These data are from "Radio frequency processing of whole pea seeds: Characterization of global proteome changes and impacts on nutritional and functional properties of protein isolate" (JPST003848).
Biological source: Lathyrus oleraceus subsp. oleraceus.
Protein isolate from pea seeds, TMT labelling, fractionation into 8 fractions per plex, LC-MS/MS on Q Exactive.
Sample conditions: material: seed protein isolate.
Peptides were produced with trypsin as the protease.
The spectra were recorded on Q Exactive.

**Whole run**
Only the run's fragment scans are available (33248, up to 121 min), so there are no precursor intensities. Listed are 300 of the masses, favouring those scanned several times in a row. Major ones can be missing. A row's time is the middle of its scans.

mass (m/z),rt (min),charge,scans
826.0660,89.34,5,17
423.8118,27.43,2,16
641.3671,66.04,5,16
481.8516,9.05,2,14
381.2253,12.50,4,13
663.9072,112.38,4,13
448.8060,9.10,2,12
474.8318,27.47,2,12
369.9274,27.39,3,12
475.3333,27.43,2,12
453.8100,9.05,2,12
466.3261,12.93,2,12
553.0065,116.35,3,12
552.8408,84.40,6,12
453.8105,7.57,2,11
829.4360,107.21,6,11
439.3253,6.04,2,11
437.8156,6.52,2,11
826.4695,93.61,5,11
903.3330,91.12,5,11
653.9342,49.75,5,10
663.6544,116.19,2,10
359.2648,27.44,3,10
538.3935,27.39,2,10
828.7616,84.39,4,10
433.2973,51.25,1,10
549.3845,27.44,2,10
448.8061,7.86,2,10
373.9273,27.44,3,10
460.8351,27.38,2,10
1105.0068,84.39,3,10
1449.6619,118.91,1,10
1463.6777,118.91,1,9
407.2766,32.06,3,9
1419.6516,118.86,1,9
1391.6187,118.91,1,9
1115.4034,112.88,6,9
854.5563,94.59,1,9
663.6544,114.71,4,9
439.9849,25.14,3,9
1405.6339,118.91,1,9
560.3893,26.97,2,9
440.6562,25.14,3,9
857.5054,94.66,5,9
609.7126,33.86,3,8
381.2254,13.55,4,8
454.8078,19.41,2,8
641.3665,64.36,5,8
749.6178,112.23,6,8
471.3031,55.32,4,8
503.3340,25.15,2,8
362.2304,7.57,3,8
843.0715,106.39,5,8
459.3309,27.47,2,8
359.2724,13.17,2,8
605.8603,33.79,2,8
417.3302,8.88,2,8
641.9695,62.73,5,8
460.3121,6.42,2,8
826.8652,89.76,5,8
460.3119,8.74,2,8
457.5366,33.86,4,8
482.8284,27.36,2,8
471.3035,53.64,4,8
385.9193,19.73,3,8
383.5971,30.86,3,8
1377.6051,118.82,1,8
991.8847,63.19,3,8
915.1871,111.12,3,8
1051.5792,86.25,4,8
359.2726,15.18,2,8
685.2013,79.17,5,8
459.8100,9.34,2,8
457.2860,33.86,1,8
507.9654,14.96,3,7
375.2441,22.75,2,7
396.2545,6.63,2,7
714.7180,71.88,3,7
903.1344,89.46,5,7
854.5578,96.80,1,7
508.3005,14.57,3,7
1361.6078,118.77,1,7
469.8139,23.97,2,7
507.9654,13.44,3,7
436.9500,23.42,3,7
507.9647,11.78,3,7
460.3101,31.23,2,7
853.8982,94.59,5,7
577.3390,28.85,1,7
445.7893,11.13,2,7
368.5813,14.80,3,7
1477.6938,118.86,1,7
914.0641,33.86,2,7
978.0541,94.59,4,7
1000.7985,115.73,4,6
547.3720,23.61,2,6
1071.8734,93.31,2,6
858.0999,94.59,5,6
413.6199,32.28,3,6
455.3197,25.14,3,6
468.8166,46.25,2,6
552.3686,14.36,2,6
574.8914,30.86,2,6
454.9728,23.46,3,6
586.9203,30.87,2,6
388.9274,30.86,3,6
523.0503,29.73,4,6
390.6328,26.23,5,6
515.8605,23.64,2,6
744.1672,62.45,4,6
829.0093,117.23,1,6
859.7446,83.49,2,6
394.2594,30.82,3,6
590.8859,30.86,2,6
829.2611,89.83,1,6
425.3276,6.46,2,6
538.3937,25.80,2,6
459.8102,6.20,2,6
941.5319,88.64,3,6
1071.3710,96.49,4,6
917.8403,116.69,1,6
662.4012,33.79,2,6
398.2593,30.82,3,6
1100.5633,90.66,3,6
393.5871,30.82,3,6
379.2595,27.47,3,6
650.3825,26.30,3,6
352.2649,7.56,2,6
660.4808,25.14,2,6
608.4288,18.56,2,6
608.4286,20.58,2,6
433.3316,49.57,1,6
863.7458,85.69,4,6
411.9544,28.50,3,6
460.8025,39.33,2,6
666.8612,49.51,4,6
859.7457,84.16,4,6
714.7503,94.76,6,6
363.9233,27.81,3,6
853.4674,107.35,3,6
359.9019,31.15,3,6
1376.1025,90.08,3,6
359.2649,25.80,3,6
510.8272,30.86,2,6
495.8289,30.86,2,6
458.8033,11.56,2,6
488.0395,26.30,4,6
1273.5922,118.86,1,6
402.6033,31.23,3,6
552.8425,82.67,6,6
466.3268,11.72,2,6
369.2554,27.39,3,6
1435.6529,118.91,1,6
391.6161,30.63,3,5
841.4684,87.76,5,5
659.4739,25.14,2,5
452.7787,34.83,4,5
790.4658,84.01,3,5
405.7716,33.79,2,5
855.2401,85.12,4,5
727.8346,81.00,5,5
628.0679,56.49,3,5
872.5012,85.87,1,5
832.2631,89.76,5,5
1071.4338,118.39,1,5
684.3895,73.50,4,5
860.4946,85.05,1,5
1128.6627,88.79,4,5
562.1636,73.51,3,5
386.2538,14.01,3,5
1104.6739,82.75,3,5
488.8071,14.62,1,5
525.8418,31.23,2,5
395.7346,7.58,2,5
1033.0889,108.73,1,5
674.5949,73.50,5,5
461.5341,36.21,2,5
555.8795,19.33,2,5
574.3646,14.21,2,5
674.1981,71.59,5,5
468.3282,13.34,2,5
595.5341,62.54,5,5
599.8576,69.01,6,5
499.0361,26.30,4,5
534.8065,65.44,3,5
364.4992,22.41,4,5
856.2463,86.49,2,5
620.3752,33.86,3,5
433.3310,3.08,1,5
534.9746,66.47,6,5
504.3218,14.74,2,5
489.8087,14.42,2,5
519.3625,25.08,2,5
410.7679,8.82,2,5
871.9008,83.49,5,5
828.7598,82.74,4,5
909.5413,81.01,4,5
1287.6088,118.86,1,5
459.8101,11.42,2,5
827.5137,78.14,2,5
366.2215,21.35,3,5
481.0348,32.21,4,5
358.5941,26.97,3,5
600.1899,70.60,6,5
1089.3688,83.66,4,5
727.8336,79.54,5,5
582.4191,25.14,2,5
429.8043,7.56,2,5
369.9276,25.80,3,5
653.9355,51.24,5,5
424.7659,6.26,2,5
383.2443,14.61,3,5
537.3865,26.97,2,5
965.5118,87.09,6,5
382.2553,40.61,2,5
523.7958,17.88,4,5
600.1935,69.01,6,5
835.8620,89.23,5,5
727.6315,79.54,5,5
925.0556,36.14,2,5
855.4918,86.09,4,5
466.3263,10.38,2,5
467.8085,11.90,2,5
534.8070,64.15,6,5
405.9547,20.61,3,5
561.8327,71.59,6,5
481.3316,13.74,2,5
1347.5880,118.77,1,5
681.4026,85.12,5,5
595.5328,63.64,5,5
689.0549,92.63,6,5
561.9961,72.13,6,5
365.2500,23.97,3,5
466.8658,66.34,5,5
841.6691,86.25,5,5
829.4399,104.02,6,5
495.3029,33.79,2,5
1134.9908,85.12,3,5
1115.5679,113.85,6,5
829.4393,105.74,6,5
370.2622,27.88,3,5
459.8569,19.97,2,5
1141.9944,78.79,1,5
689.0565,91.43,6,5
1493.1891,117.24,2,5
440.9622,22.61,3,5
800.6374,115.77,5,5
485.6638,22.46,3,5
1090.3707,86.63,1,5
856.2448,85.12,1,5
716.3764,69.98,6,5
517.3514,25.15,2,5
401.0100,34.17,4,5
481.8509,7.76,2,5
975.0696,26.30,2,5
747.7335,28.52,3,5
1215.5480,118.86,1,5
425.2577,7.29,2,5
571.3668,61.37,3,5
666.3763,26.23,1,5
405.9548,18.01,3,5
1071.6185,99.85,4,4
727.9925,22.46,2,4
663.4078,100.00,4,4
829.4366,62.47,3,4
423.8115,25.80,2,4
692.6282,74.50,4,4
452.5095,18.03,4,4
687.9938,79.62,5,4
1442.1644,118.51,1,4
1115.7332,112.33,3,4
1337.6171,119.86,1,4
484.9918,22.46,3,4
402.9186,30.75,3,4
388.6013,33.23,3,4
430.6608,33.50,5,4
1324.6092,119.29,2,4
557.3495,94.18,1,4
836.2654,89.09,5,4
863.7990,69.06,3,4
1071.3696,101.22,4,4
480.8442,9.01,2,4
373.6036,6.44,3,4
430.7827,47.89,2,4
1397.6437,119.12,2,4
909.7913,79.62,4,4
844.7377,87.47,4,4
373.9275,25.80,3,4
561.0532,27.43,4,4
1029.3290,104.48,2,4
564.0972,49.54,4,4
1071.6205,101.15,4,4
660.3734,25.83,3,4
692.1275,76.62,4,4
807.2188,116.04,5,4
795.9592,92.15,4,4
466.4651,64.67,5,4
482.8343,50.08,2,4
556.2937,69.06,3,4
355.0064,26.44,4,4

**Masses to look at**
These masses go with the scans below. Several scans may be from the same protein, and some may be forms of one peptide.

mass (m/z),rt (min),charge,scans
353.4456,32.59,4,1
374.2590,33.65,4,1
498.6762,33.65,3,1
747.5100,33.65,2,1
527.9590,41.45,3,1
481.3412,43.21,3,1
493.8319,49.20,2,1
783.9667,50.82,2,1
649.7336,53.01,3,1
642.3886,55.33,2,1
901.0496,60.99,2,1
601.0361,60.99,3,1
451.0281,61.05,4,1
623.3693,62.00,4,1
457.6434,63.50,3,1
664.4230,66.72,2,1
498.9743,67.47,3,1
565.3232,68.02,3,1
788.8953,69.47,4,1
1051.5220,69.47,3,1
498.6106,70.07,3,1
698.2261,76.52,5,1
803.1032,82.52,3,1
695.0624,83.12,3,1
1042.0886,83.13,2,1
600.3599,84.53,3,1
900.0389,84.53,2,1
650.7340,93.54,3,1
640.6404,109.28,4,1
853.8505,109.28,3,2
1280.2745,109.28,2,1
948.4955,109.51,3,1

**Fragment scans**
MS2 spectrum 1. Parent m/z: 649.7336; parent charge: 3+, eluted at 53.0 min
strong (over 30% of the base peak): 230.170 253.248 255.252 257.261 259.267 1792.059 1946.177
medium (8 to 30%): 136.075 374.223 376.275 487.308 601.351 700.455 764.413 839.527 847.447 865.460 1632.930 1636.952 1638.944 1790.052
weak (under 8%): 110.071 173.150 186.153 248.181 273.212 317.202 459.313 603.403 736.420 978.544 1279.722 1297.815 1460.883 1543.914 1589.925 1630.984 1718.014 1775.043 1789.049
Peptide call: (+229.16)-SGINYTIIRPGGLK(+229.16), firm
Source protein: NAD(P)-binding domain-containing protein (KIW84_041239, A0A9D4X7J3)
Fragment assignments:
230.170  intact tag
700.455  y5
601.351  b4
865.460  b6
847.447  b6-H2O
376.275  y1
764.413  b5
839.527  y6-NH3
374.223  b2
487.308  b3
136.075  immonium Y
1460.883  y11
978.544  b7
603.403  y4
736.420  a5
317.202  b1
459.313  a3
1630.984  y13

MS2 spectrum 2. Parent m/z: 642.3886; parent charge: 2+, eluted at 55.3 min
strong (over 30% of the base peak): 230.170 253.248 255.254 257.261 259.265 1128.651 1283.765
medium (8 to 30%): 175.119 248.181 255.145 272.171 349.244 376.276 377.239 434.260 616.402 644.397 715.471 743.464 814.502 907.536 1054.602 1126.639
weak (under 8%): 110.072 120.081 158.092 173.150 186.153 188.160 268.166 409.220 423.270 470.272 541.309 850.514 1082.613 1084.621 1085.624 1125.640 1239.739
Peptide call: (+229.16)-FGPLVAPTPR, firm
Source protein: Proteasome regulatory particle subunit RPN11 (KIW84_050903, A0A9D4WMK4)
Fragment assignments:
230.170  intact tag
1283.765  parent
644.397  b4
255.145  y2-NH3
743.464  b5
814.502  b6
715.471  a5
434.260  b2
616.402  a4
907.536  y9
377.239  b1
349.244  a1
272.171  y2
175.119  y1
850.514  y8
541.309  y5
120.081  immonium F
268.166  int(GPL)
158.092  y1-NH3
470.272  y4

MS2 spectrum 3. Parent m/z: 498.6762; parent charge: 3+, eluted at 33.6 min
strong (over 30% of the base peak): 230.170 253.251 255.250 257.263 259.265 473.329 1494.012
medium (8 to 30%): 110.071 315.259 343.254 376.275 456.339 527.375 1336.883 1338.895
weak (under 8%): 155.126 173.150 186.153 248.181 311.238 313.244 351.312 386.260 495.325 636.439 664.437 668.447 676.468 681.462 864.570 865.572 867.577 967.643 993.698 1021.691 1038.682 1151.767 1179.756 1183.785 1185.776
Peptide call: (+229.16)-LLAHK(+229.16)PK(+229.16), firm
Source protein: Enoyl reductase (ER) domain-containing protein (KIW84_012628, A0A9D5BI80)
Fragment assignments:
230.170  intact tag
473.329  y2
1494.012  parent
527.375  b3
456.339  b2
343.254  b1
315.259  a1
376.275  y1
110.071  immonium H
1038.682  y5
1151.767  y6
1021.691  b5
664.437  b4
993.698  a5
636.439  a4
967.643  y4

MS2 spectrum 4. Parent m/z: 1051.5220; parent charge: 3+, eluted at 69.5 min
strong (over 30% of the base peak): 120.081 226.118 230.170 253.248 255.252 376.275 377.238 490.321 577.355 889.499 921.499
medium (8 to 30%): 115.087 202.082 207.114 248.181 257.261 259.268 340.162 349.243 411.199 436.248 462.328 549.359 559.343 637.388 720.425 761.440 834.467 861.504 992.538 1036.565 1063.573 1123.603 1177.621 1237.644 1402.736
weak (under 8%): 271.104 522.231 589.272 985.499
Peptide call: (+229.16)-FLSPSQFSNSSFQPQNAASNM(+15.99)FNK(+229.16), good
Source protein: UDP-glucose 4-epimerase (KIW84_025439, A0A9D5BDK5)
Fragment assignments:
577.355  b3
490.321  b2
230.170  intact tag
889.499  b6
120.081  immonium F
377.238  b1
226.118  int(QP)
921.499  y6-CH4SO
376.275  y1
992.538  y7-CH4SO
637.388  y3
340.162  int(PQN)
761.440  b5
1402.736  y11-CH4SO
1036.565  b7
720.425  y4-CH4SO
834.467  y5-CH4SO
349.243  a1
1177.621  y9-CH4SO
861.504  a6
559.343  b3-H2O
202.082  int(SN)
1063.573  y8-CH4SO
1237.644  b9
462.328  a2
1123.603  b8
411.199  int(PQNA)
549.359  a3
985.499  y6

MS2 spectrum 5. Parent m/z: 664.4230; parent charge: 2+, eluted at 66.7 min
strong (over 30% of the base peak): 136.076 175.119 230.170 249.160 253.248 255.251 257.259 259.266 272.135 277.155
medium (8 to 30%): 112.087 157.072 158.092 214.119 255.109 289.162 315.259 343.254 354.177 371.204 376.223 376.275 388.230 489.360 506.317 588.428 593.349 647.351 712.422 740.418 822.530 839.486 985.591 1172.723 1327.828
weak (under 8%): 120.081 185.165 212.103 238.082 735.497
Peptide call: (+229.16)-LYSFVIK(+229.16), firm
Source protein: CCHC-type domain-containing protein (KIW84_063955, A0A9D4WBE7)
Fragment assignments:
230.170  intact tag
136.076  immonium Y
376.275  y1
343.254  b1
740.418  b4
593.349  b3
315.259  a1
839.486  b5
489.360  y2
506.317  b2
712.422  a4
822.530  y5
985.591  y6
588.428  y3
120.081  immonium F
735.497  y4

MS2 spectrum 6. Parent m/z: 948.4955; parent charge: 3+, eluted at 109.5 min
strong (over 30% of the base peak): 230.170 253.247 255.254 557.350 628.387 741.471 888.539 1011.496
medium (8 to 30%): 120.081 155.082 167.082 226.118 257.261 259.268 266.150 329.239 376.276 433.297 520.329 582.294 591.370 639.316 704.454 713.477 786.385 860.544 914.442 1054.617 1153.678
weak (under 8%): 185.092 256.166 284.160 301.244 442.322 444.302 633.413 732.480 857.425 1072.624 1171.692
Peptide call: [+229.1629]-VLDALFPSVLGGTC[+45.9877]AIPGAFGC[+45.9877]GK[+229.1629], good
Source protein: V-type proton ATPase catalytic subunit A (KIW84_076861, A0A9D4VYX9)
Fragment assignments:
888.539  b6
741.471  b5
1011.496  y8
557.350  b3
628.387  b4
230.170  intact tag
120.081  immonium F
639.316  y4
433.297  y2
226.118  int(PGA)
1054.617  b8-H2O
786.385  y5
167.082  int(PS-H2O)
266.150  int(PSV-H2O)
1153.678  b9-H2O
329.239  b1
376.276  y1
914.442  y7
155.082  int(PG)
713.477  a5
860.544  a6
582.294  y3
857.425  y6
1171.692  b9
284.160  int(PSV)
1072.624  b8
301.244  a1
185.092  int(PS)
442.322  b2

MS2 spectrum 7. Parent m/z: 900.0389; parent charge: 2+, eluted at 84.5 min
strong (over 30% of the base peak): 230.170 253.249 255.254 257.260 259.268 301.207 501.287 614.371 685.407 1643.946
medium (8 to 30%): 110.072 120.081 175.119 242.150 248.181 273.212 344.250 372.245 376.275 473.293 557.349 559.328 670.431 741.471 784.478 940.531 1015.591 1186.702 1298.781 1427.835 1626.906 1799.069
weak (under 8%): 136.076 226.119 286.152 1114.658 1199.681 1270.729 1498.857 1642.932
Peptide call: (+229.16)-AAELAVSSLQALLQR, firm
Source protein: pyridoxal kinase (KIW84_021346, A0A9D4Y9M6)
Fragment assignments:
230.170  intact tag
501.287  b3
685.407  b5
614.371  b4
301.207  b1
1799.069  parent
175.119  y1
273.212  a1
372.245  b2
784.478  b6
940.531  b8-H2O
473.293  a3
1427.835  y13
1015.591  y9
1298.781  y12
344.250  a2
1114.658  y10
1199.681  b10
1270.729  b11
1498.857  y14
286.152  y2-NH3

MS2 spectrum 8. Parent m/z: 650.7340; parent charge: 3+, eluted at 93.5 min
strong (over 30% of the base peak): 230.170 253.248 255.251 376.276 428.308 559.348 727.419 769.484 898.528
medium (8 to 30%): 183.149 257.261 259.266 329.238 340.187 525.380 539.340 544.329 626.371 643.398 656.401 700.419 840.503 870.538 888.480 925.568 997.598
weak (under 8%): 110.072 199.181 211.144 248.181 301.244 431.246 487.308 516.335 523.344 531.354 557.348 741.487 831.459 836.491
Peptide call: (+229.16)-VVMPLEVLLTSYK(+229.16), firm
Source protein: Centromere/microtubule-binding protein cbf5 (KIW84_073969, A0A9D4VRF9)
Fragment assignments:
898.528  b6
559.348  b3
769.484  b5
230.170  intact tag
376.276  y1
428.308  b2
727.419  y4
539.340  y2
626.371  y3
656.401  b4
997.598  b7
329.238  b1
840.503  y5
340.187  int(PLE)
183.149  int(PL-CO)
870.538  a6
301.244  a1
211.144  int(PL)
741.487  a5
531.354  a3

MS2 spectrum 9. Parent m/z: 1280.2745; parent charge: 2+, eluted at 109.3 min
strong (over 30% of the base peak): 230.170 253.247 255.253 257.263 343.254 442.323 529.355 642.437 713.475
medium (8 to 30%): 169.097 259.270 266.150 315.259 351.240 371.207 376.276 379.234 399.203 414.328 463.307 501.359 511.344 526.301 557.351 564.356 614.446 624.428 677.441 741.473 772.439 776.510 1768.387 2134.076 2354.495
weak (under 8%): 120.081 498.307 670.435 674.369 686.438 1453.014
Peptide call: (+229.16)-IVSIAPPGFPPAIFFVLTSK(+229.16), firm
Source protein: Enoyl reductase (ER) domain-containing protein (KIW84_012628, A0A9D5BI80)
Fragment assignments:
529.355  b3
230.170  intact tag
713.475  b5
343.254  b1
642.437  b4
442.323  b2
624.428  b4-H2O
379.234  int(IAPP)
614.446  a4
511.344  b3-H2O
315.259  a1
266.150  int(APP)
399.203  int(PPGF)
463.307  y2
677.441  y4
501.359  a3
526.301  int(PPAIF)
776.510  y5
376.276  y1
414.328  a2
169.097  int(AP)
564.356  y3
120.081  immonium F

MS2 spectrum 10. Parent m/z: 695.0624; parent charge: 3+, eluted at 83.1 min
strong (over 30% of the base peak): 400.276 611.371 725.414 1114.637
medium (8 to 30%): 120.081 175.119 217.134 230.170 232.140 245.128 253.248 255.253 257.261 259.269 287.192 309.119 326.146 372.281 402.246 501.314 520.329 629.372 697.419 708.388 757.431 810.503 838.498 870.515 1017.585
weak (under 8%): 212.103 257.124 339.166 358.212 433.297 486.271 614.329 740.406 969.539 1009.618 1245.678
Peptide call: (+229.16)-GIPNNLMPFIQQVAVGR, firm
Source protein: UDP-glucose 4-epimerase (KIW84_025439, A0A9D5BDK5)
Fragment assignments:
725.414  b5
400.276  b2
1114.637  y10
611.371  b4
372.281  a2
245.128  int(PF)
217.134  int(PF-CO)
838.498  b6
287.192  b1
697.419  a5
757.431  y7
870.515  y8
326.146  int(PNN)
230.170  intact tag
810.503  a6
120.081  immonium F
708.388  b5-NH3
1017.585  y9
402.246  y4
629.372  y6
232.140  y2
501.314  y5
175.119  y1
969.539  b7
358.212  int(PFI)
212.103  int(PN)
1245.678  y11
614.329  int(PFIQQ)
486.271  int(PFIQ)
257.124  int(QQ)
740.406  y7-NH3

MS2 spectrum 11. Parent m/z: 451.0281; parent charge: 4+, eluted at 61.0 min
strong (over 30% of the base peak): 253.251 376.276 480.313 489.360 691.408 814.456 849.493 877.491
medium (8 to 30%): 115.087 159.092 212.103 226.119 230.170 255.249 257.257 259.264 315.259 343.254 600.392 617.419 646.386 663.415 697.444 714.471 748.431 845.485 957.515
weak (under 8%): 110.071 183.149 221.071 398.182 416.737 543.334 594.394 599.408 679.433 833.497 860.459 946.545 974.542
Peptide call: (+229.16)-LHPNWPIPQLK(+229.16), firm
Source protein: Enoyl reductase (ER) domain-containing protein (KIW84_012628, A0A9D5BI80)
Fragment assignments:
691.408  b4
480.313  b2
849.493  a5
376.276  y1
877.491  b5
489.360  y2
230.170  intact tag
343.254  b1
663.415  a4
600.392  y3-NH3
159.092  immonium W
714.471  y4
957.515  b6-NH3
212.103  int(PN)
226.119  int(PQ)
617.419  y3
315.259  a1
697.444  y4-NH3
860.459  b5-NH3
110.071  immonium H
398.182  int(PNW)
974.542  b6
946.545  a6
599.408  y3-H2O

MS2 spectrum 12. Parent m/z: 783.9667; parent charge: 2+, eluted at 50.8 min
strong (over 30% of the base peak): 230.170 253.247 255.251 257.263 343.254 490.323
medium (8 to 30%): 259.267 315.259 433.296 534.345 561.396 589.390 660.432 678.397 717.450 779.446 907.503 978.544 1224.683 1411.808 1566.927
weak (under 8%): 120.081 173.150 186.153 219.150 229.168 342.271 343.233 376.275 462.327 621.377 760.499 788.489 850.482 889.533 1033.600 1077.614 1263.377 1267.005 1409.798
Peptide call: (+229.16)-IFVAGATGSTGK(+229.16), firm
Source protein: NAD(P)-binding domain-containing protein (KIW84_041239, A0A9D4X7J3)
Fragment assignments:
230.170  intact tag
490.323  b2
343.254  b1
315.259  a1
589.390  b3
978.544  y9
907.503  y8
433.296  y2
1566.927  parent
717.450  b5
779.446  y6
1224.683  y11
534.345  y3
660.432  b4
678.397  y5
561.396  a3
462.327  a2
376.275  y1
1077.614  y10
788.489  b6
850.482  y7
621.377  y4
889.533  b7
120.081  immonium F

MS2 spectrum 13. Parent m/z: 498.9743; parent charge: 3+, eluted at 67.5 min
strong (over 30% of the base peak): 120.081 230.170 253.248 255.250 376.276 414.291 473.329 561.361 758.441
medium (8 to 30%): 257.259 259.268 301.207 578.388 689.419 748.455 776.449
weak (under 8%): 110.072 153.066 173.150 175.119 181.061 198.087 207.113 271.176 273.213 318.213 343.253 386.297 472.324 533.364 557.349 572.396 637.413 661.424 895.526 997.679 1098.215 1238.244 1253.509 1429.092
Peptide call: (+229.16)-ALFQSFVPK(+229.16), firm
Source protein: Peptide chain release factor 1 (KIW84_041984, A0A9D5AQ11)
Fragment assignments:
473.329  y2
120.081  immonium F
414.291  b2
561.361  b3
376.276  y1
758.441  b5-H2O
230.170  intact tag
689.419  b4
776.449  b5
301.207  b1
748.455  a5
533.364  a3
661.424  a4
386.297  a2
273.213  a1
572.396  y3

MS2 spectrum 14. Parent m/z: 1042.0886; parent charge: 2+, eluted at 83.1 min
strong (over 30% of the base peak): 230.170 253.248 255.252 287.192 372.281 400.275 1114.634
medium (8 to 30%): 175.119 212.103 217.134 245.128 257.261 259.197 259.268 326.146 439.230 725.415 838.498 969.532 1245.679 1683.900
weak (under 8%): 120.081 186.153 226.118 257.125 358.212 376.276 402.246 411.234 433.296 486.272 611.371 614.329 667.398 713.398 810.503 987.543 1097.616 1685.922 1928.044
The same neutral mass as scan 10, at another charge and at about the same time. The peaks in common include that scan's b4, b5, b6, b7, y1, y4, y10 and y11.
Peptide call: (+229.16)-GIPNNLMPFIQQVAVGR, firm
Source protein: UDP-glucose 4-epimerase (KIW84_025439, A0A9D5BDK5)
Fragment assignments:
287.192  b1
372.281  a2
400.275  b2
230.170  intact tag
1114.634  y10
1683.900  y15
725.415  b5
326.146  int(PNN)
259.197  a1
245.128  int(PF)
439.230  int(IPNN)
969.532  b7
838.498  b6
212.103  int(PN)
217.134  int(PF-CO)
175.119  y1
1245.679  y11
810.503  a6
358.212  int(PFI)
713.398  int(PFIQQV)
402.246  y4
120.081  immonium F
486.272  int(PFIQ)
611.371  b4
257.125  int(QQ)
1097.616  y10-NH3
614.329  int(PFIQQ)

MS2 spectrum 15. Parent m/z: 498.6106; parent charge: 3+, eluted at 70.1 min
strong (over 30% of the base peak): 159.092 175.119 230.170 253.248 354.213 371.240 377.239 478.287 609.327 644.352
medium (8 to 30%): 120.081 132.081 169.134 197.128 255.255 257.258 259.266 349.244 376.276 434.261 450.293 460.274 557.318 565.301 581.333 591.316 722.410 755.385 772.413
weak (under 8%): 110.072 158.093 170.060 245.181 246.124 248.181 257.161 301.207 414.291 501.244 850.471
Peptide call: (+229.16)-FTMLQSWPVR, firm
Source protein: V-type proton ATPase catalytic subunit A (KIW84_076861, A0A9D4VYX9)
Fragment assignments:
478.287  b2
609.327  b3
371.240  y3
175.119  y1
159.092  immonium W
230.170  intact tag
377.239  b1
644.352  y5
354.213  y3-NH3
169.134  int(PV-CO)
349.244  a1
197.128  int(PV)
581.333  a3
755.385  y6-NH3
722.410  b4
460.274  b2-H2O
557.318  y4
450.293  a2
120.081  immonium F
591.316  b3-H2O
772.413  y6
257.161  y2-NH3
158.093  y1-NH3
850.471  b5

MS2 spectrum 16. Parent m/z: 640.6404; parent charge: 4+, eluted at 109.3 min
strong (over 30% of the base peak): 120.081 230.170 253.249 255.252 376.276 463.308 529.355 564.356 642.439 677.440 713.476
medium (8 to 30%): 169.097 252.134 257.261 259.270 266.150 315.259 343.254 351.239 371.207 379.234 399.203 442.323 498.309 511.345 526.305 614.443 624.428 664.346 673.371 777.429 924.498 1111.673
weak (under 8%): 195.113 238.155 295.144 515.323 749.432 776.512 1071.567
Same neutral mass as scan 9, at another charge and at about the same time. The peaks in common include that scan's b3, b4, b5, y1, y2, y3, y4 and y5.
Peptide call: (+229.16)-IVSIAPPGFPPAIFFVLTSK(+229.16), firm
Source protein: Enoyl reductase (ER) domain-containing protein (KIW84_012628, A0A9D5BI80)
Fragment assignments:
713.476  b5
120.081  immonium F
529.355  b3
564.356  y3
642.439  b4
463.308  y2
230.170  intact tag
677.440  y4
376.276  y1
266.150  int(APP)
343.254  b1
442.323  b2
379.234  int(IAPP)
624.428  b4-H2O
511.345  b3-H2O
614.443  a4
1111.673  b9
399.203  int(PPGF)
315.259  a1
526.305  int(PPAIF)
673.371  int(PPAIFF)
252.134  int(PPG)
169.097  int(AP)
195.113  int(PP)
776.512  y5
295.144  int(FF)

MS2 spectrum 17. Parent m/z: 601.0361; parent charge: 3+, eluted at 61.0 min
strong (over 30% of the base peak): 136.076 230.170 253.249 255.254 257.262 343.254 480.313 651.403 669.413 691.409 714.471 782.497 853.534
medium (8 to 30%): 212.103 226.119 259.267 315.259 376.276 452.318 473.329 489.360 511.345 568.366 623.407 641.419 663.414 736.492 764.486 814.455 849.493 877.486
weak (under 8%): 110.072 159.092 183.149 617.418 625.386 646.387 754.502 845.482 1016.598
Same neutral mass as scan 11, at another charge and at about the same time. Shared peaks include scan 11's b1, b2, b4, b5, y1, y2, y3 and y4.
Peptide call: (+229.16)-LHPNWPIPQLK(+229.16), firm
Source protein: Enoyl reductase (ER) domain-containing protein (KIW84_012628, A0A9D5BI80)
Fragment assignments:
343.254  b1
230.170  intact tag
480.313  b2
714.471  y4
691.409  b4
489.360  y2
376.276  y1
315.259  a1
849.493  a5
452.318  a2
663.414  a4
877.486  b5
159.092  immonium W
617.418  y3
110.072  immonium H

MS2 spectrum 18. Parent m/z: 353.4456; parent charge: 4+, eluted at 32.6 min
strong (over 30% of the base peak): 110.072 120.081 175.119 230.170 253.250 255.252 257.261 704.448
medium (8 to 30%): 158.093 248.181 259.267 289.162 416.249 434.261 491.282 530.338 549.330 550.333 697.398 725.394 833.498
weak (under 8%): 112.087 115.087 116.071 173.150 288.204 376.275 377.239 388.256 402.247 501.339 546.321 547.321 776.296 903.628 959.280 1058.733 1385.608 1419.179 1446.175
Peptide call: (+229.16)-FGGPHHFLGGR, firm
Source protein: NAD(P)H-hydrate epimerase (KIW84_051558, A0A9D4WMS2)
Fragment assignments:
110.072  immonium H
230.170  intact tag
175.119  y1
120.081  immonium F
289.162  y3
491.282  b3
158.093  y1-NH3
725.394  b5
697.398  a5
416.249  b2-H2O
434.261  b2
377.239  b1
112.087  immonium R-NH3
402.247  y4

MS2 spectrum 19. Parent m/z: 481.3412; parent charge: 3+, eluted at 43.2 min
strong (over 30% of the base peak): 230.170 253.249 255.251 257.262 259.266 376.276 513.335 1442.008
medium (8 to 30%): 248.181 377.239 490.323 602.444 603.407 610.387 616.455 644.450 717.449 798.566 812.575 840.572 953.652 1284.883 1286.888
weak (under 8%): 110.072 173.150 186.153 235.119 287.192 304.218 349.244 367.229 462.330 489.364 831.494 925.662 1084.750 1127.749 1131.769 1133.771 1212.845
Peptide call: (+229.16)-GK(+229.16)PVLLK(+229.16), firm
Source protein: CCHC-type domain-containing protein (KIW84_063955, A0A9D4WBE7)
Fragment assignments:
230.170  intact tag
376.276  y1
1442.008  parent
812.575  a4
616.455  a2
798.566  y5
644.450  b2
840.572  b4
953.652  b5
602.444  y3
489.364  y2
925.662  a5
287.192  b1

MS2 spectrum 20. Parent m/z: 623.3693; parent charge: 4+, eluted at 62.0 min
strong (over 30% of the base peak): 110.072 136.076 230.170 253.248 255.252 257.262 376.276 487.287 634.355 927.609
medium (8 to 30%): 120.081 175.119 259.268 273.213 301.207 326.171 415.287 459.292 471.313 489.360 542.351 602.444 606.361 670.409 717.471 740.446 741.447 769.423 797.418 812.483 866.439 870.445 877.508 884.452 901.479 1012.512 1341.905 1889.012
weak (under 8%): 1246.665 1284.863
Peptide call: (+229.16)-AWFYSQHGK(+229.16)PLDILK(+229.16), firm
Source protein: Enoyl reductase (ER) domain-containing protein (KIW84_012628, A0A9D5BI80)
Fragment assignments:
230.170  intact tag
634.355  b3
136.076  immonium Y
110.072  immonium H
487.287  b2
376.276  y1
927.609  y6
301.207  b1
797.418  b4
489.360  y2
606.361  a3
602.444  y3
415.287  int(GK(+229.16))
884.452  b5
1012.512  b6
717.471  y4
120.081  immonium F
459.292  a2
866.439  b5-H2O
326.171  int(PLD)
1889.012  b12
273.213  a1
769.423  a4
1284.863  y7

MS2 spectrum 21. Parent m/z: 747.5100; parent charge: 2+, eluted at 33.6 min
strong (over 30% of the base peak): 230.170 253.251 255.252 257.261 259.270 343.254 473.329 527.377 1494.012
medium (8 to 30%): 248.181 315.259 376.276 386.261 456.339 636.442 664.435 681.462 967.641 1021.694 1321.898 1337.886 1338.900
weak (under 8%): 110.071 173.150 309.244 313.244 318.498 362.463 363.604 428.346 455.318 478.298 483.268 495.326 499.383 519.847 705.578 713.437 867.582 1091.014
Same neutral mass as scan 3, in a different charge state and at about the same time. Recurring here: that scan's b1, b2, b3, b4, b5, y1, y2 and y4.
Peptide call: (+229.16)-LLAHK(+229.16)PK(+229.16), firm
Source protein: Enoyl reductase (ER) domain-containing protein (KIW84_012628, A0A9D5BI80)
Fragment assignments:
1494.012  parent
230.170  intact tag
473.329  y2
343.254  b1
527.377  b3
456.339  b2
664.435  b4
1021.694  b5
967.641  y4
315.259  a1
376.276  y1
636.442  a4
455.318  y2-H2O
519.847  y5++
499.383  a3
428.346  a2
110.071  immonium H

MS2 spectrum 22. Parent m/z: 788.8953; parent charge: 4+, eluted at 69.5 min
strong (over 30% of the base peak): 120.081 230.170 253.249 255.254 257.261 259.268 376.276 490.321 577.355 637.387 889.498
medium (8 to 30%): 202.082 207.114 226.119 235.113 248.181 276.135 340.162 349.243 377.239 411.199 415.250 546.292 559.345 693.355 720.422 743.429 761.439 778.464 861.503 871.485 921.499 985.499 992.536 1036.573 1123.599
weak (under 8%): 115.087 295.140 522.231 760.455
The same neutral mass as scan 4, at another charge and at about the same time. Shared peaks include scan 4's b3, b5, b6, b7, b8, y1, y3 and y6.
Peptide call: (+229.16)-FLSPSQFSNSSFQPQNAASNM(+15.99)FNK(+229.16), good
Source protein: UDP-glucose 4-epimerase (KIW84_025439, A0A9D5BDK5)
Fragment assignments:
577.355  b3
490.321  b2
120.081  immonium F
230.170  intact tag
889.498  b6
637.387  y3
376.276  y1
377.239  b1
226.119  int(QP)
761.439  b5
743.429  b5-H2O
559.345  b3-H2O
921.499  y6-CH4SO
1036.573  b7
861.503  a6
340.162  int(PQN)
992.536  y7-CH4SO
411.199  int(PQNA)
871.485  b6-H2O
720.422  y4-CH4SO
202.082  int(SN)
1123.599  b8
276.135  int(QF)
349.243  a1
985.499  y6

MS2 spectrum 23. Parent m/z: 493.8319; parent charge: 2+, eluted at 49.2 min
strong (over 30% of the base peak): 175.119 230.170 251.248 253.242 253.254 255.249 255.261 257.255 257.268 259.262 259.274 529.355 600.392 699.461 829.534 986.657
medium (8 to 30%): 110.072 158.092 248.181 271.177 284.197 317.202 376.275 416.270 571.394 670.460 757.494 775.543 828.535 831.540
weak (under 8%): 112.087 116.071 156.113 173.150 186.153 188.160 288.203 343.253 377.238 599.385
Peptide call: (+229.16)-SVLAVIR, good
Source protein: PI31 proteasome regulator N-terminal domain-containing protein (KIW84_034312, A0A9D4XY92)
Fragment assignments:
600.392  b4
230.170  intact tag
986.657  parent
175.119  y1
529.355  b3
699.461  b5
416.270  b2
317.202  b1
271.177  y2-NH3
571.394  y5
158.092  y1-NH3
284.197  int(VLA)
670.460  y6
288.203  y2
112.087  immonium R-NH3

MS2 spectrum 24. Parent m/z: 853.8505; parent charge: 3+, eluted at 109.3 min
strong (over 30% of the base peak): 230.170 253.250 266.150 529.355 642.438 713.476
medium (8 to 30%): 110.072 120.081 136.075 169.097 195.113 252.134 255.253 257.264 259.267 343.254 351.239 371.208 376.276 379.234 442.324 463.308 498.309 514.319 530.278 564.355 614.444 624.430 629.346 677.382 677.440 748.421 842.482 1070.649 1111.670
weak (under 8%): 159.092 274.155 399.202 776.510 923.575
The same neutral mass as scan 16, at another charge and at about the same time. Shared peaks include scan 16's b4, b5, b9, y1, y2, y3, y4 and y5.
Peptide call: (+229.16)-IVSIAPPGFPPAIFFVLTSK(+229.16), firm
Source protein: Enoyl reductase (ER) domain-containing protein (KIW84_012628, A0A9D5BI80)
Fragment assignments:
713.476  b5
642.438  b4
529.355  b3
266.150  int(APP)
230.170  intact tag
564.355  y3
376.276  y1
463.308  y2
379.234  int(IAPP)
1111.670  b9
677.440  y4
624.430  b4-H2O
120.081  immonium F
343.254  b1
442.324  b2
614.444  a4
169.097  int(AP)
1070.649  y7
195.113  int(PP)
252.134  int(PPG)
776.510  y5
923.575  y6
399.202  int(PPGF)

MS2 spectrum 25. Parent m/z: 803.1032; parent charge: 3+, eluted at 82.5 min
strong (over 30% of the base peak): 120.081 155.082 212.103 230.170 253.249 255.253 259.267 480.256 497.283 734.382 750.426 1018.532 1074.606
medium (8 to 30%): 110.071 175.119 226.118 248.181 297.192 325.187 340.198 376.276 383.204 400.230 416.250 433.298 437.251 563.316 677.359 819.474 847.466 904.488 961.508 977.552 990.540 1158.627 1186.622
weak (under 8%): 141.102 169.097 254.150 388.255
Peptide call: (+229.16)-WFGGGIGGGPAFPGGLPGVPPGAR, firm
Source protein: PI31 proteasome regulator N-terminal domain-containing protein (KIW84_034312, A0A9D4XY92)
Fragment assignments:
1018.532  b9
1074.606  y12
750.426  y8
734.382  b5
497.283  y5
230.170  intact tag
212.103  int(GGP)
120.081  immonium F
480.256  y5-NH3
155.082  int(GP)
847.466  b6
961.508  b8
416.250  b1
819.474  a6
904.488  b7
226.118  int(GPA)
990.540  a9
175.119  y1
1186.622  b11
977.552  y11
383.204  y4-NH3
400.230  y4
325.187  int(PGGL)
677.359  b4
1158.627  a11
563.316  b2
169.097  int(PA)
254.150  int(PGV)
388.255  a1
141.102  int(PA-CO)

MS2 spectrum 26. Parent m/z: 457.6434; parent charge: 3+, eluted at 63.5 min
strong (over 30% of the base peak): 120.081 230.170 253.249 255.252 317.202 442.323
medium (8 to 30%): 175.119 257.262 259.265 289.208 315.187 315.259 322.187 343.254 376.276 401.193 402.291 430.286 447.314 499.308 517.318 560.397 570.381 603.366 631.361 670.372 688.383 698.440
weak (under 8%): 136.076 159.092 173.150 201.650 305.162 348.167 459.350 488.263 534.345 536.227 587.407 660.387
Peptide call: (+229.16)-IVQQLLAK(+229.16), firm
Source protein: NAD(P)-binding domain-containing protein (KIW84_041239, A0A9D4X7J3)
Fragment assignments:
230.170  intact tag
442.323  b2
430.286  y2-NH3
447.314  y2
570.381  b3
376.276  y1
343.254  b1
560.397  y3
698.440  b4
315.259  a1

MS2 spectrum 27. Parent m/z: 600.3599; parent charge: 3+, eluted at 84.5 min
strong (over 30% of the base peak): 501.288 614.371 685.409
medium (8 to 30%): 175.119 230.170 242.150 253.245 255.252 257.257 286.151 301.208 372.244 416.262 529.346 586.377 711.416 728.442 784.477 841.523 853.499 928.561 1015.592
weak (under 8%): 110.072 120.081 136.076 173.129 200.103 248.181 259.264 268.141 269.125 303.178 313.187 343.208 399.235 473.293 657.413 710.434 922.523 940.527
Same neutral mass as scan 7, at another charge and at about the same time. Shared peaks include that scan's b1, b2, b3, b4, b5, b6, y1 and y9.
Peptide call: (+229.16)-AAELAVSSLQALLQR, firm
Source protein: pyridoxal kinase (KIW84_021346, A0A9D4Y9M6)
Fragment assignments:
685.409  b5
614.371  b4
501.288  b3
728.442  y6
1015.592  y9
175.119  y1
784.477  b6
529.346  y4
230.170  intact tag
416.262  y3
928.561  y8
586.377  a4
711.416  y6-NH3
301.208  b1
372.244  b2
841.523  y7
853.499  b7-H2O
242.150  int(LQ)
286.151  y2-NH3
313.187  int(LQA)
473.293  a3
940.527  b8-H2O
303.178  y2
657.413  a5
399.235  y3-NH3
200.103  int(QA)

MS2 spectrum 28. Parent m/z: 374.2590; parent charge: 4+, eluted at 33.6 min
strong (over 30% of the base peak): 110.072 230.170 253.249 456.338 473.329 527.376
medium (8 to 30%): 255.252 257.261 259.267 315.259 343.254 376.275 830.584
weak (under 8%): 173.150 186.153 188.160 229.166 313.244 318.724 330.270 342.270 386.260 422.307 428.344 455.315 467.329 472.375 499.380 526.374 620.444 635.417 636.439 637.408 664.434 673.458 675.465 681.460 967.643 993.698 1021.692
Same neutral mass as scan 3, at another charge and at about the same time. The peaks in common include scan 3's b1, b2, b3, b4, b5, y1, y2 and y4.
Peptide call: (+229.16)-LLAHK(+229.16)PK(+229.16), firm
Source protein: Enoyl reductase (ER) domain-containing protein (KIW84_012628, A0A9D5BI80)
Fragment assignments:
230.170  intact tag
110.072  immonium H
527.376  b3
473.329  y2
456.338  b2
343.254  b1
376.275  y1
830.584  y3
315.259  a1
499.380  a3
428.344  a2
455.315  y2-H2O
967.643  y4
993.698  a5
664.434  b4
1021.692  b5
636.439  a4

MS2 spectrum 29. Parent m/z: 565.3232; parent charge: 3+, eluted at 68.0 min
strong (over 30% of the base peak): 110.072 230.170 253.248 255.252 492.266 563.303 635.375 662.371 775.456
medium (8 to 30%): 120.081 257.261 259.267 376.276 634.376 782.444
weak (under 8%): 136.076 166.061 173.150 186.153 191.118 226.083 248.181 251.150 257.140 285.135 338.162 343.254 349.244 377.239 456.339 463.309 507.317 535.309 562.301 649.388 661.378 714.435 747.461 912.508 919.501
Peptide call: (+229.16)-FDAVIHFAGMK(+229.16), firm
Source protein: UDP-glucose 4-epimerase (KIW84_025439, A0A9D5BDK5)
Fragment assignments:
662.371  b4
110.072  immonium H
563.303  b3
492.266  b2
775.456  b5
635.375  y4
230.170  intact tag
782.444  y5
376.276  y1
634.376  a4
120.081  immonium F
257.140  int(HF-CO)
747.461  a5
912.508  b6
535.309  a3
285.135  int(HF)
507.317  y2
377.239  b1
919.501  y6
251.150  int(IH)
349.244  a1

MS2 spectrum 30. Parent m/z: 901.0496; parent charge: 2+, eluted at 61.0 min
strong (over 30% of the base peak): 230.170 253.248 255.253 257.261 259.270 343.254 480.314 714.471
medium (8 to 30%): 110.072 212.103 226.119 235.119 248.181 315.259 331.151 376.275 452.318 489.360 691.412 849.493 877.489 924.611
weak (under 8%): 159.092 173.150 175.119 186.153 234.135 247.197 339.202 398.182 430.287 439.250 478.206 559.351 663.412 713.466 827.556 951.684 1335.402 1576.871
Same neutral mass as scan 11, at another charge and at about the same time. The peaks in common include scan 11's b1, b2, b4, b5, y1, y2 and y4.
Peptide call: (+229.16)-LHPNWPIPQLK(+229.16), firm
Source protein: Enoyl reductase (ER) domain-containing protein (KIW84_012628, A0A9D5BI80)
Fragment assignments:
714.471  y4
230.170  intact tag
343.254  b1
480.314  b2
452.318  a2
315.259  a1
489.360  y2
376.275  y1
849.493  a5
110.072  immonium H
924.611  y6
212.103  int(PN)
226.119  int(PQ)
235.119  int(HP)
877.489  b5
691.412  b4
398.182  int(PNW)
339.202  int(IPQ)
559.351  b3-H2O
827.556  y5
439.250  b5++
159.092  immonium W
663.412  a4

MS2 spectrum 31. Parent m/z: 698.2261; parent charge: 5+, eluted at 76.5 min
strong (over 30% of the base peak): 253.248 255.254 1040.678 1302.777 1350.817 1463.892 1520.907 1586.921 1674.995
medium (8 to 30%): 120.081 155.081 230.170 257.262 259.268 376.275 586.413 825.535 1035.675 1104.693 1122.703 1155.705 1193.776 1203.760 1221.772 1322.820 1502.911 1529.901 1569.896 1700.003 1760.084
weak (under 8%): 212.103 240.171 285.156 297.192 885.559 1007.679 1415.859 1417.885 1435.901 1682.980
Peptide call: (+229.16)-THK(+229.16)PLSVELGPGILGNIFDGIQRPLK(+229.16), firm
Source protein: V-type proton ATPase catalytic subunit A (KIW84_076861, A0A9D4VYX9)
Fragment assignments:
1350.817  b8
1040.678  y7
1520.907  b10
1586.921  y12
1302.777  y9
1674.995  b12
1463.892  b9
825.535  b3
1122.703  b6
230.170  intact tag
1322.820  a8
1221.772  b7
586.413  y3
1155.705  y8
1104.693  b6-H2O
1700.003  y13
1193.776  a7
155.081  int(GP)
1035.675  b5
376.275  y1
1529.901  y11
1203.760  b7-H2O
120.081  immonium F
1569.896  y12-NH3
1502.911  b10-H2O
1415.859  y10
1007.679  a5
285.156  int(LGN)
212.103  int(GPG)
1435.901  a9
1682.980  y13-NH3

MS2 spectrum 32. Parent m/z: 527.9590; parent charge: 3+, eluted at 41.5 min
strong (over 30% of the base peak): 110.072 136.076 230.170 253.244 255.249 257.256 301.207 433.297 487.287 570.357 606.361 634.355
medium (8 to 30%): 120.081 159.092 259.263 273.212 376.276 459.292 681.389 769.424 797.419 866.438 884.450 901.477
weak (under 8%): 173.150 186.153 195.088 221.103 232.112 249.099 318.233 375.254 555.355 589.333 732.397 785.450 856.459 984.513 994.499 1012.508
Against scan 20, the neutral mass is about 908.59 Da lighter. Recurring here: that scan's b1, b2, b3, b4, b5, b6 and y1.
Peptide call: (+229.16)-AWFYSQHGK(+229.16), firm
Source protein: Enoyl reductase (ER) domain-containing protein (KIW84_012628, A0A9D5BI80)
Fragment assignments:
433.297  y2
634.355  b3
487.287  b2
570.357  y3
110.072  immonium H
136.076  immonium Y
230.170  intact tag
301.207  b1
606.361  a3
797.419  b4
376.276  y1
120.081  immonium F
459.292  a2
273.212  a1
866.438  b5-H2O
681.389  y4-NH3
769.424  a4
884.450  b5
159.092  immonium W
785.450  y5
994.499  b6-H2O
195.088  int(HG)
984.513  a6
856.459  a5
1012.508  b6

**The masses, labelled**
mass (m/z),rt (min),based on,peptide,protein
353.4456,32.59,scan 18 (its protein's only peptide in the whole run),(+229.16)-FGGPHHFLGGR,NAD(P)H-hydrate epimerase (A0A9D4WMS2) (rests on one peptide)
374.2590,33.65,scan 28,(+229.16)-LLAHK(+229.16)PK(+229.16),Enoyl reductase (ER) domain-containing protein (A0A9D5BI80)
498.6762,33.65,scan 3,(+229.16)-LLAHK(+229.16)PK(+229.16),Enoyl reductase (ER) domain-containing protein (A0A9D5BI80)
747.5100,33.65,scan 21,(+229.16)-LLAHK(+229.16)PK(+229.16),Enoyl reductase (ER) domain-containing protein (A0A9D5BI80)
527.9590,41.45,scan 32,(+229.16)-AWFYSQHGK(+229.16),Enoyl reductase (ER) domain-containing protein (A0A9D5BI80)
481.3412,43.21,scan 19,(+229.16)-GK(+229.16)PVLLK(+229.16),CCHC-type domain-containing protein (A0A9D4WBE7)
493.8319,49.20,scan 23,(+229.16)-SVLAVIR,PI31 proteasome regulator N-terminal domain-containing protein (A0A9D4XY92)
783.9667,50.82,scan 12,(+229.16)-IFVAGATGSTGK(+229.16),NAD(P)-binding domain-containing protein (A0A9D4X7J3)
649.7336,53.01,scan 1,(+229.16)-SGINYTIIRPGGLK(+229.16),NAD(P)-binding domain-containing protein (A0A9D4X7J3)
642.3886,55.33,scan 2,(+229.16)-FGPLVAPTPR,Proteasome regulatory particle subunit RPN11 (A0A9D4WMK4)
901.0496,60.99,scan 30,(+229.16)-LHPNWPIPQLK(+229.16),Enoyl reductase (ER) domain-containing protein (A0A9D5BI80)
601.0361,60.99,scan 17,(+229.16)-LHPNWPIPQLK(+229.16),Enoyl reductase (ER) domain-containing protein (A0A9D5BI80)
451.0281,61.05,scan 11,(+229.16)-LHPNWPIPQLK(+229.16),Enoyl reductase (ER) domain-containing protein (A0A9D5BI80)
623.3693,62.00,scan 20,(+229.16)-AWFYSQHGK(+229.16)PLDILK(+229.16),Enoyl reductase (ER) domain-containing protein (A0A9D5BI80)
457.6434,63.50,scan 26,(+229.16)-IVQQLLAK(+229.16),NAD(P)-binding domain-containing protein (A0A9D4X7J3)
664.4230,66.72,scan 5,(+229.16)-LYSFVIK(+229.16),CCHC-type domain-containing protein (A0A9D4WBE7)
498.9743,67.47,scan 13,(+229.16)-ALFQSFVPK(+229.16),Peptide chain release factor 1 (A0A9D5AQ11)
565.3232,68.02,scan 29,(+229.16)-FDAVIHFAGMK(+229.16),UDP-glucose 4-epimerase (A0A9D5BDK5)
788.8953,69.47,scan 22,(+229.16)-FLSPSQFSNSSFQPQNAASNM(+15.99)FNK(+229.16),UDP-glucose 4-epimerase (A0A9D5BDK5)
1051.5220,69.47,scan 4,(+229.16)-FLSPSQFSNSSFQPQNAASNM(+15.99)FNK(+229.16),UDP-glucose 4-epimerase (A0A9D5BDK5)
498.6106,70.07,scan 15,(+229.16)-FTMLQSWPVR,V-type proton ATPase catalytic subunit A (A0A9D4VYX9)
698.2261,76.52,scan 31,(+229.16)-THK(+229.16)PLSVELGPGILGNIFDGIQRPLK(+229.16),V-type proton ATPase catalytic subunit A (A0A9D4VYX9)
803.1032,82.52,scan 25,(+229.16)-WFGGGIGGGPAFPGGLPGVPPGAR,PI31 proteasome regulator N-terminal domain-containing protein (A0A9D4XY92)
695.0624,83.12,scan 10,(+229.16)-GIPNNLMPFIQQVAVGR,UDP-glucose 4-epimerase (A0A9D5BDK5)
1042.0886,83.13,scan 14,(+229.16)-GIPNNLMPFIQQVAVGR,UDP-glucose 4-epimerase (A0A9D5BDK5)
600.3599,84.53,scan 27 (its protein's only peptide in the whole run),(+229.16)-AAELAVSSLQALLQR,pyridoxal kinase (A0A9D4Y9M6) (rests on one peptide)
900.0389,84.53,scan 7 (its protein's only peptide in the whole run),(+229.16)-AAELAVSSLQALLQR,pyridoxal kinase (A0A9D4Y9M6) (rests on one peptide)
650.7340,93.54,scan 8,(+229.16)-VVMPLEVLLTSYK(+229.16),Centromere/microtubule-binding protein cbf5 (A0A9D4VRF9)
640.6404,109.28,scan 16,(+229.16)-IVSIAPPGFPPAIFFVLTSK(+229.16),Enoyl reductase (ER) domain-containing protein (A0A9D5BI80)
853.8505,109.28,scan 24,(+229.16)-IVSIAPPGFPPAIFFVLTSK(+229.16),Enoyl reductase (ER) domain-containing protein (A0A9D5BI80)
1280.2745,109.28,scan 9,(+229.16)-IVSIAPPGFPPAIFFVLTSK(+229.16),Enoyl reductase (ER) domain-containing protein (A0A9D5BI80)
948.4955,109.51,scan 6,[+229.1629]-VLDALFPSVLGGTC[+45.9877]AIPGAFGC[+45.9877]GK[+229.1629],V-type proton ATPase catalytic subunit A (A0A9D4VYX9)

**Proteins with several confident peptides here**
- Scans 1, 12 and 26: 3 peptides of NAD(P)-binding domain-containing protein (KIW84_041239, A0A9D4X7J3). These scans cover residues 59-70, 72-79 and 211-224 of its 291 residues.
- Scans 3, 9, 11, 16, 17, 20, 21, 24, 28, 30 and 32: 5 peptides of Enoyl reductase (ER) domain-containing protein (KIW84_012628, A0A9D5BI80). These scans cover residues 21-46, 134-140 and 256-275 of its 328 residues.
- Scans 4, 10, 14, 22 and 29: 3 peptides of UDP-glucose 4-epimerase (KIW84_025439, A0A9D5BDK5). These scans cover residues 21-44, 120-130 and 240-256 of its 389 residues.
- Scans 5 and 19: 2 peptides of CCHC-type domain-containing protein (KIW84_063955, A0A9D4WBE7). These scans cover residues 72-78 and 120-126 of its 227 residues.
- Scans 6, 15 and 31: 3 peptides of V-type proton ATPase catalytic subunit A (KIW84_076861, A0A9D4VYX9). These scans cover residues 85-110, 205-214 and 235-258 of its 623 residues.
- Scans 23 and 25: 2 peptides of PI31 proteasome regulator N-terminal domain-containing protein (KIW84_034312, A0A9D4XY92). These scans cover residues 6-12 and 237-260 of its 304 residues.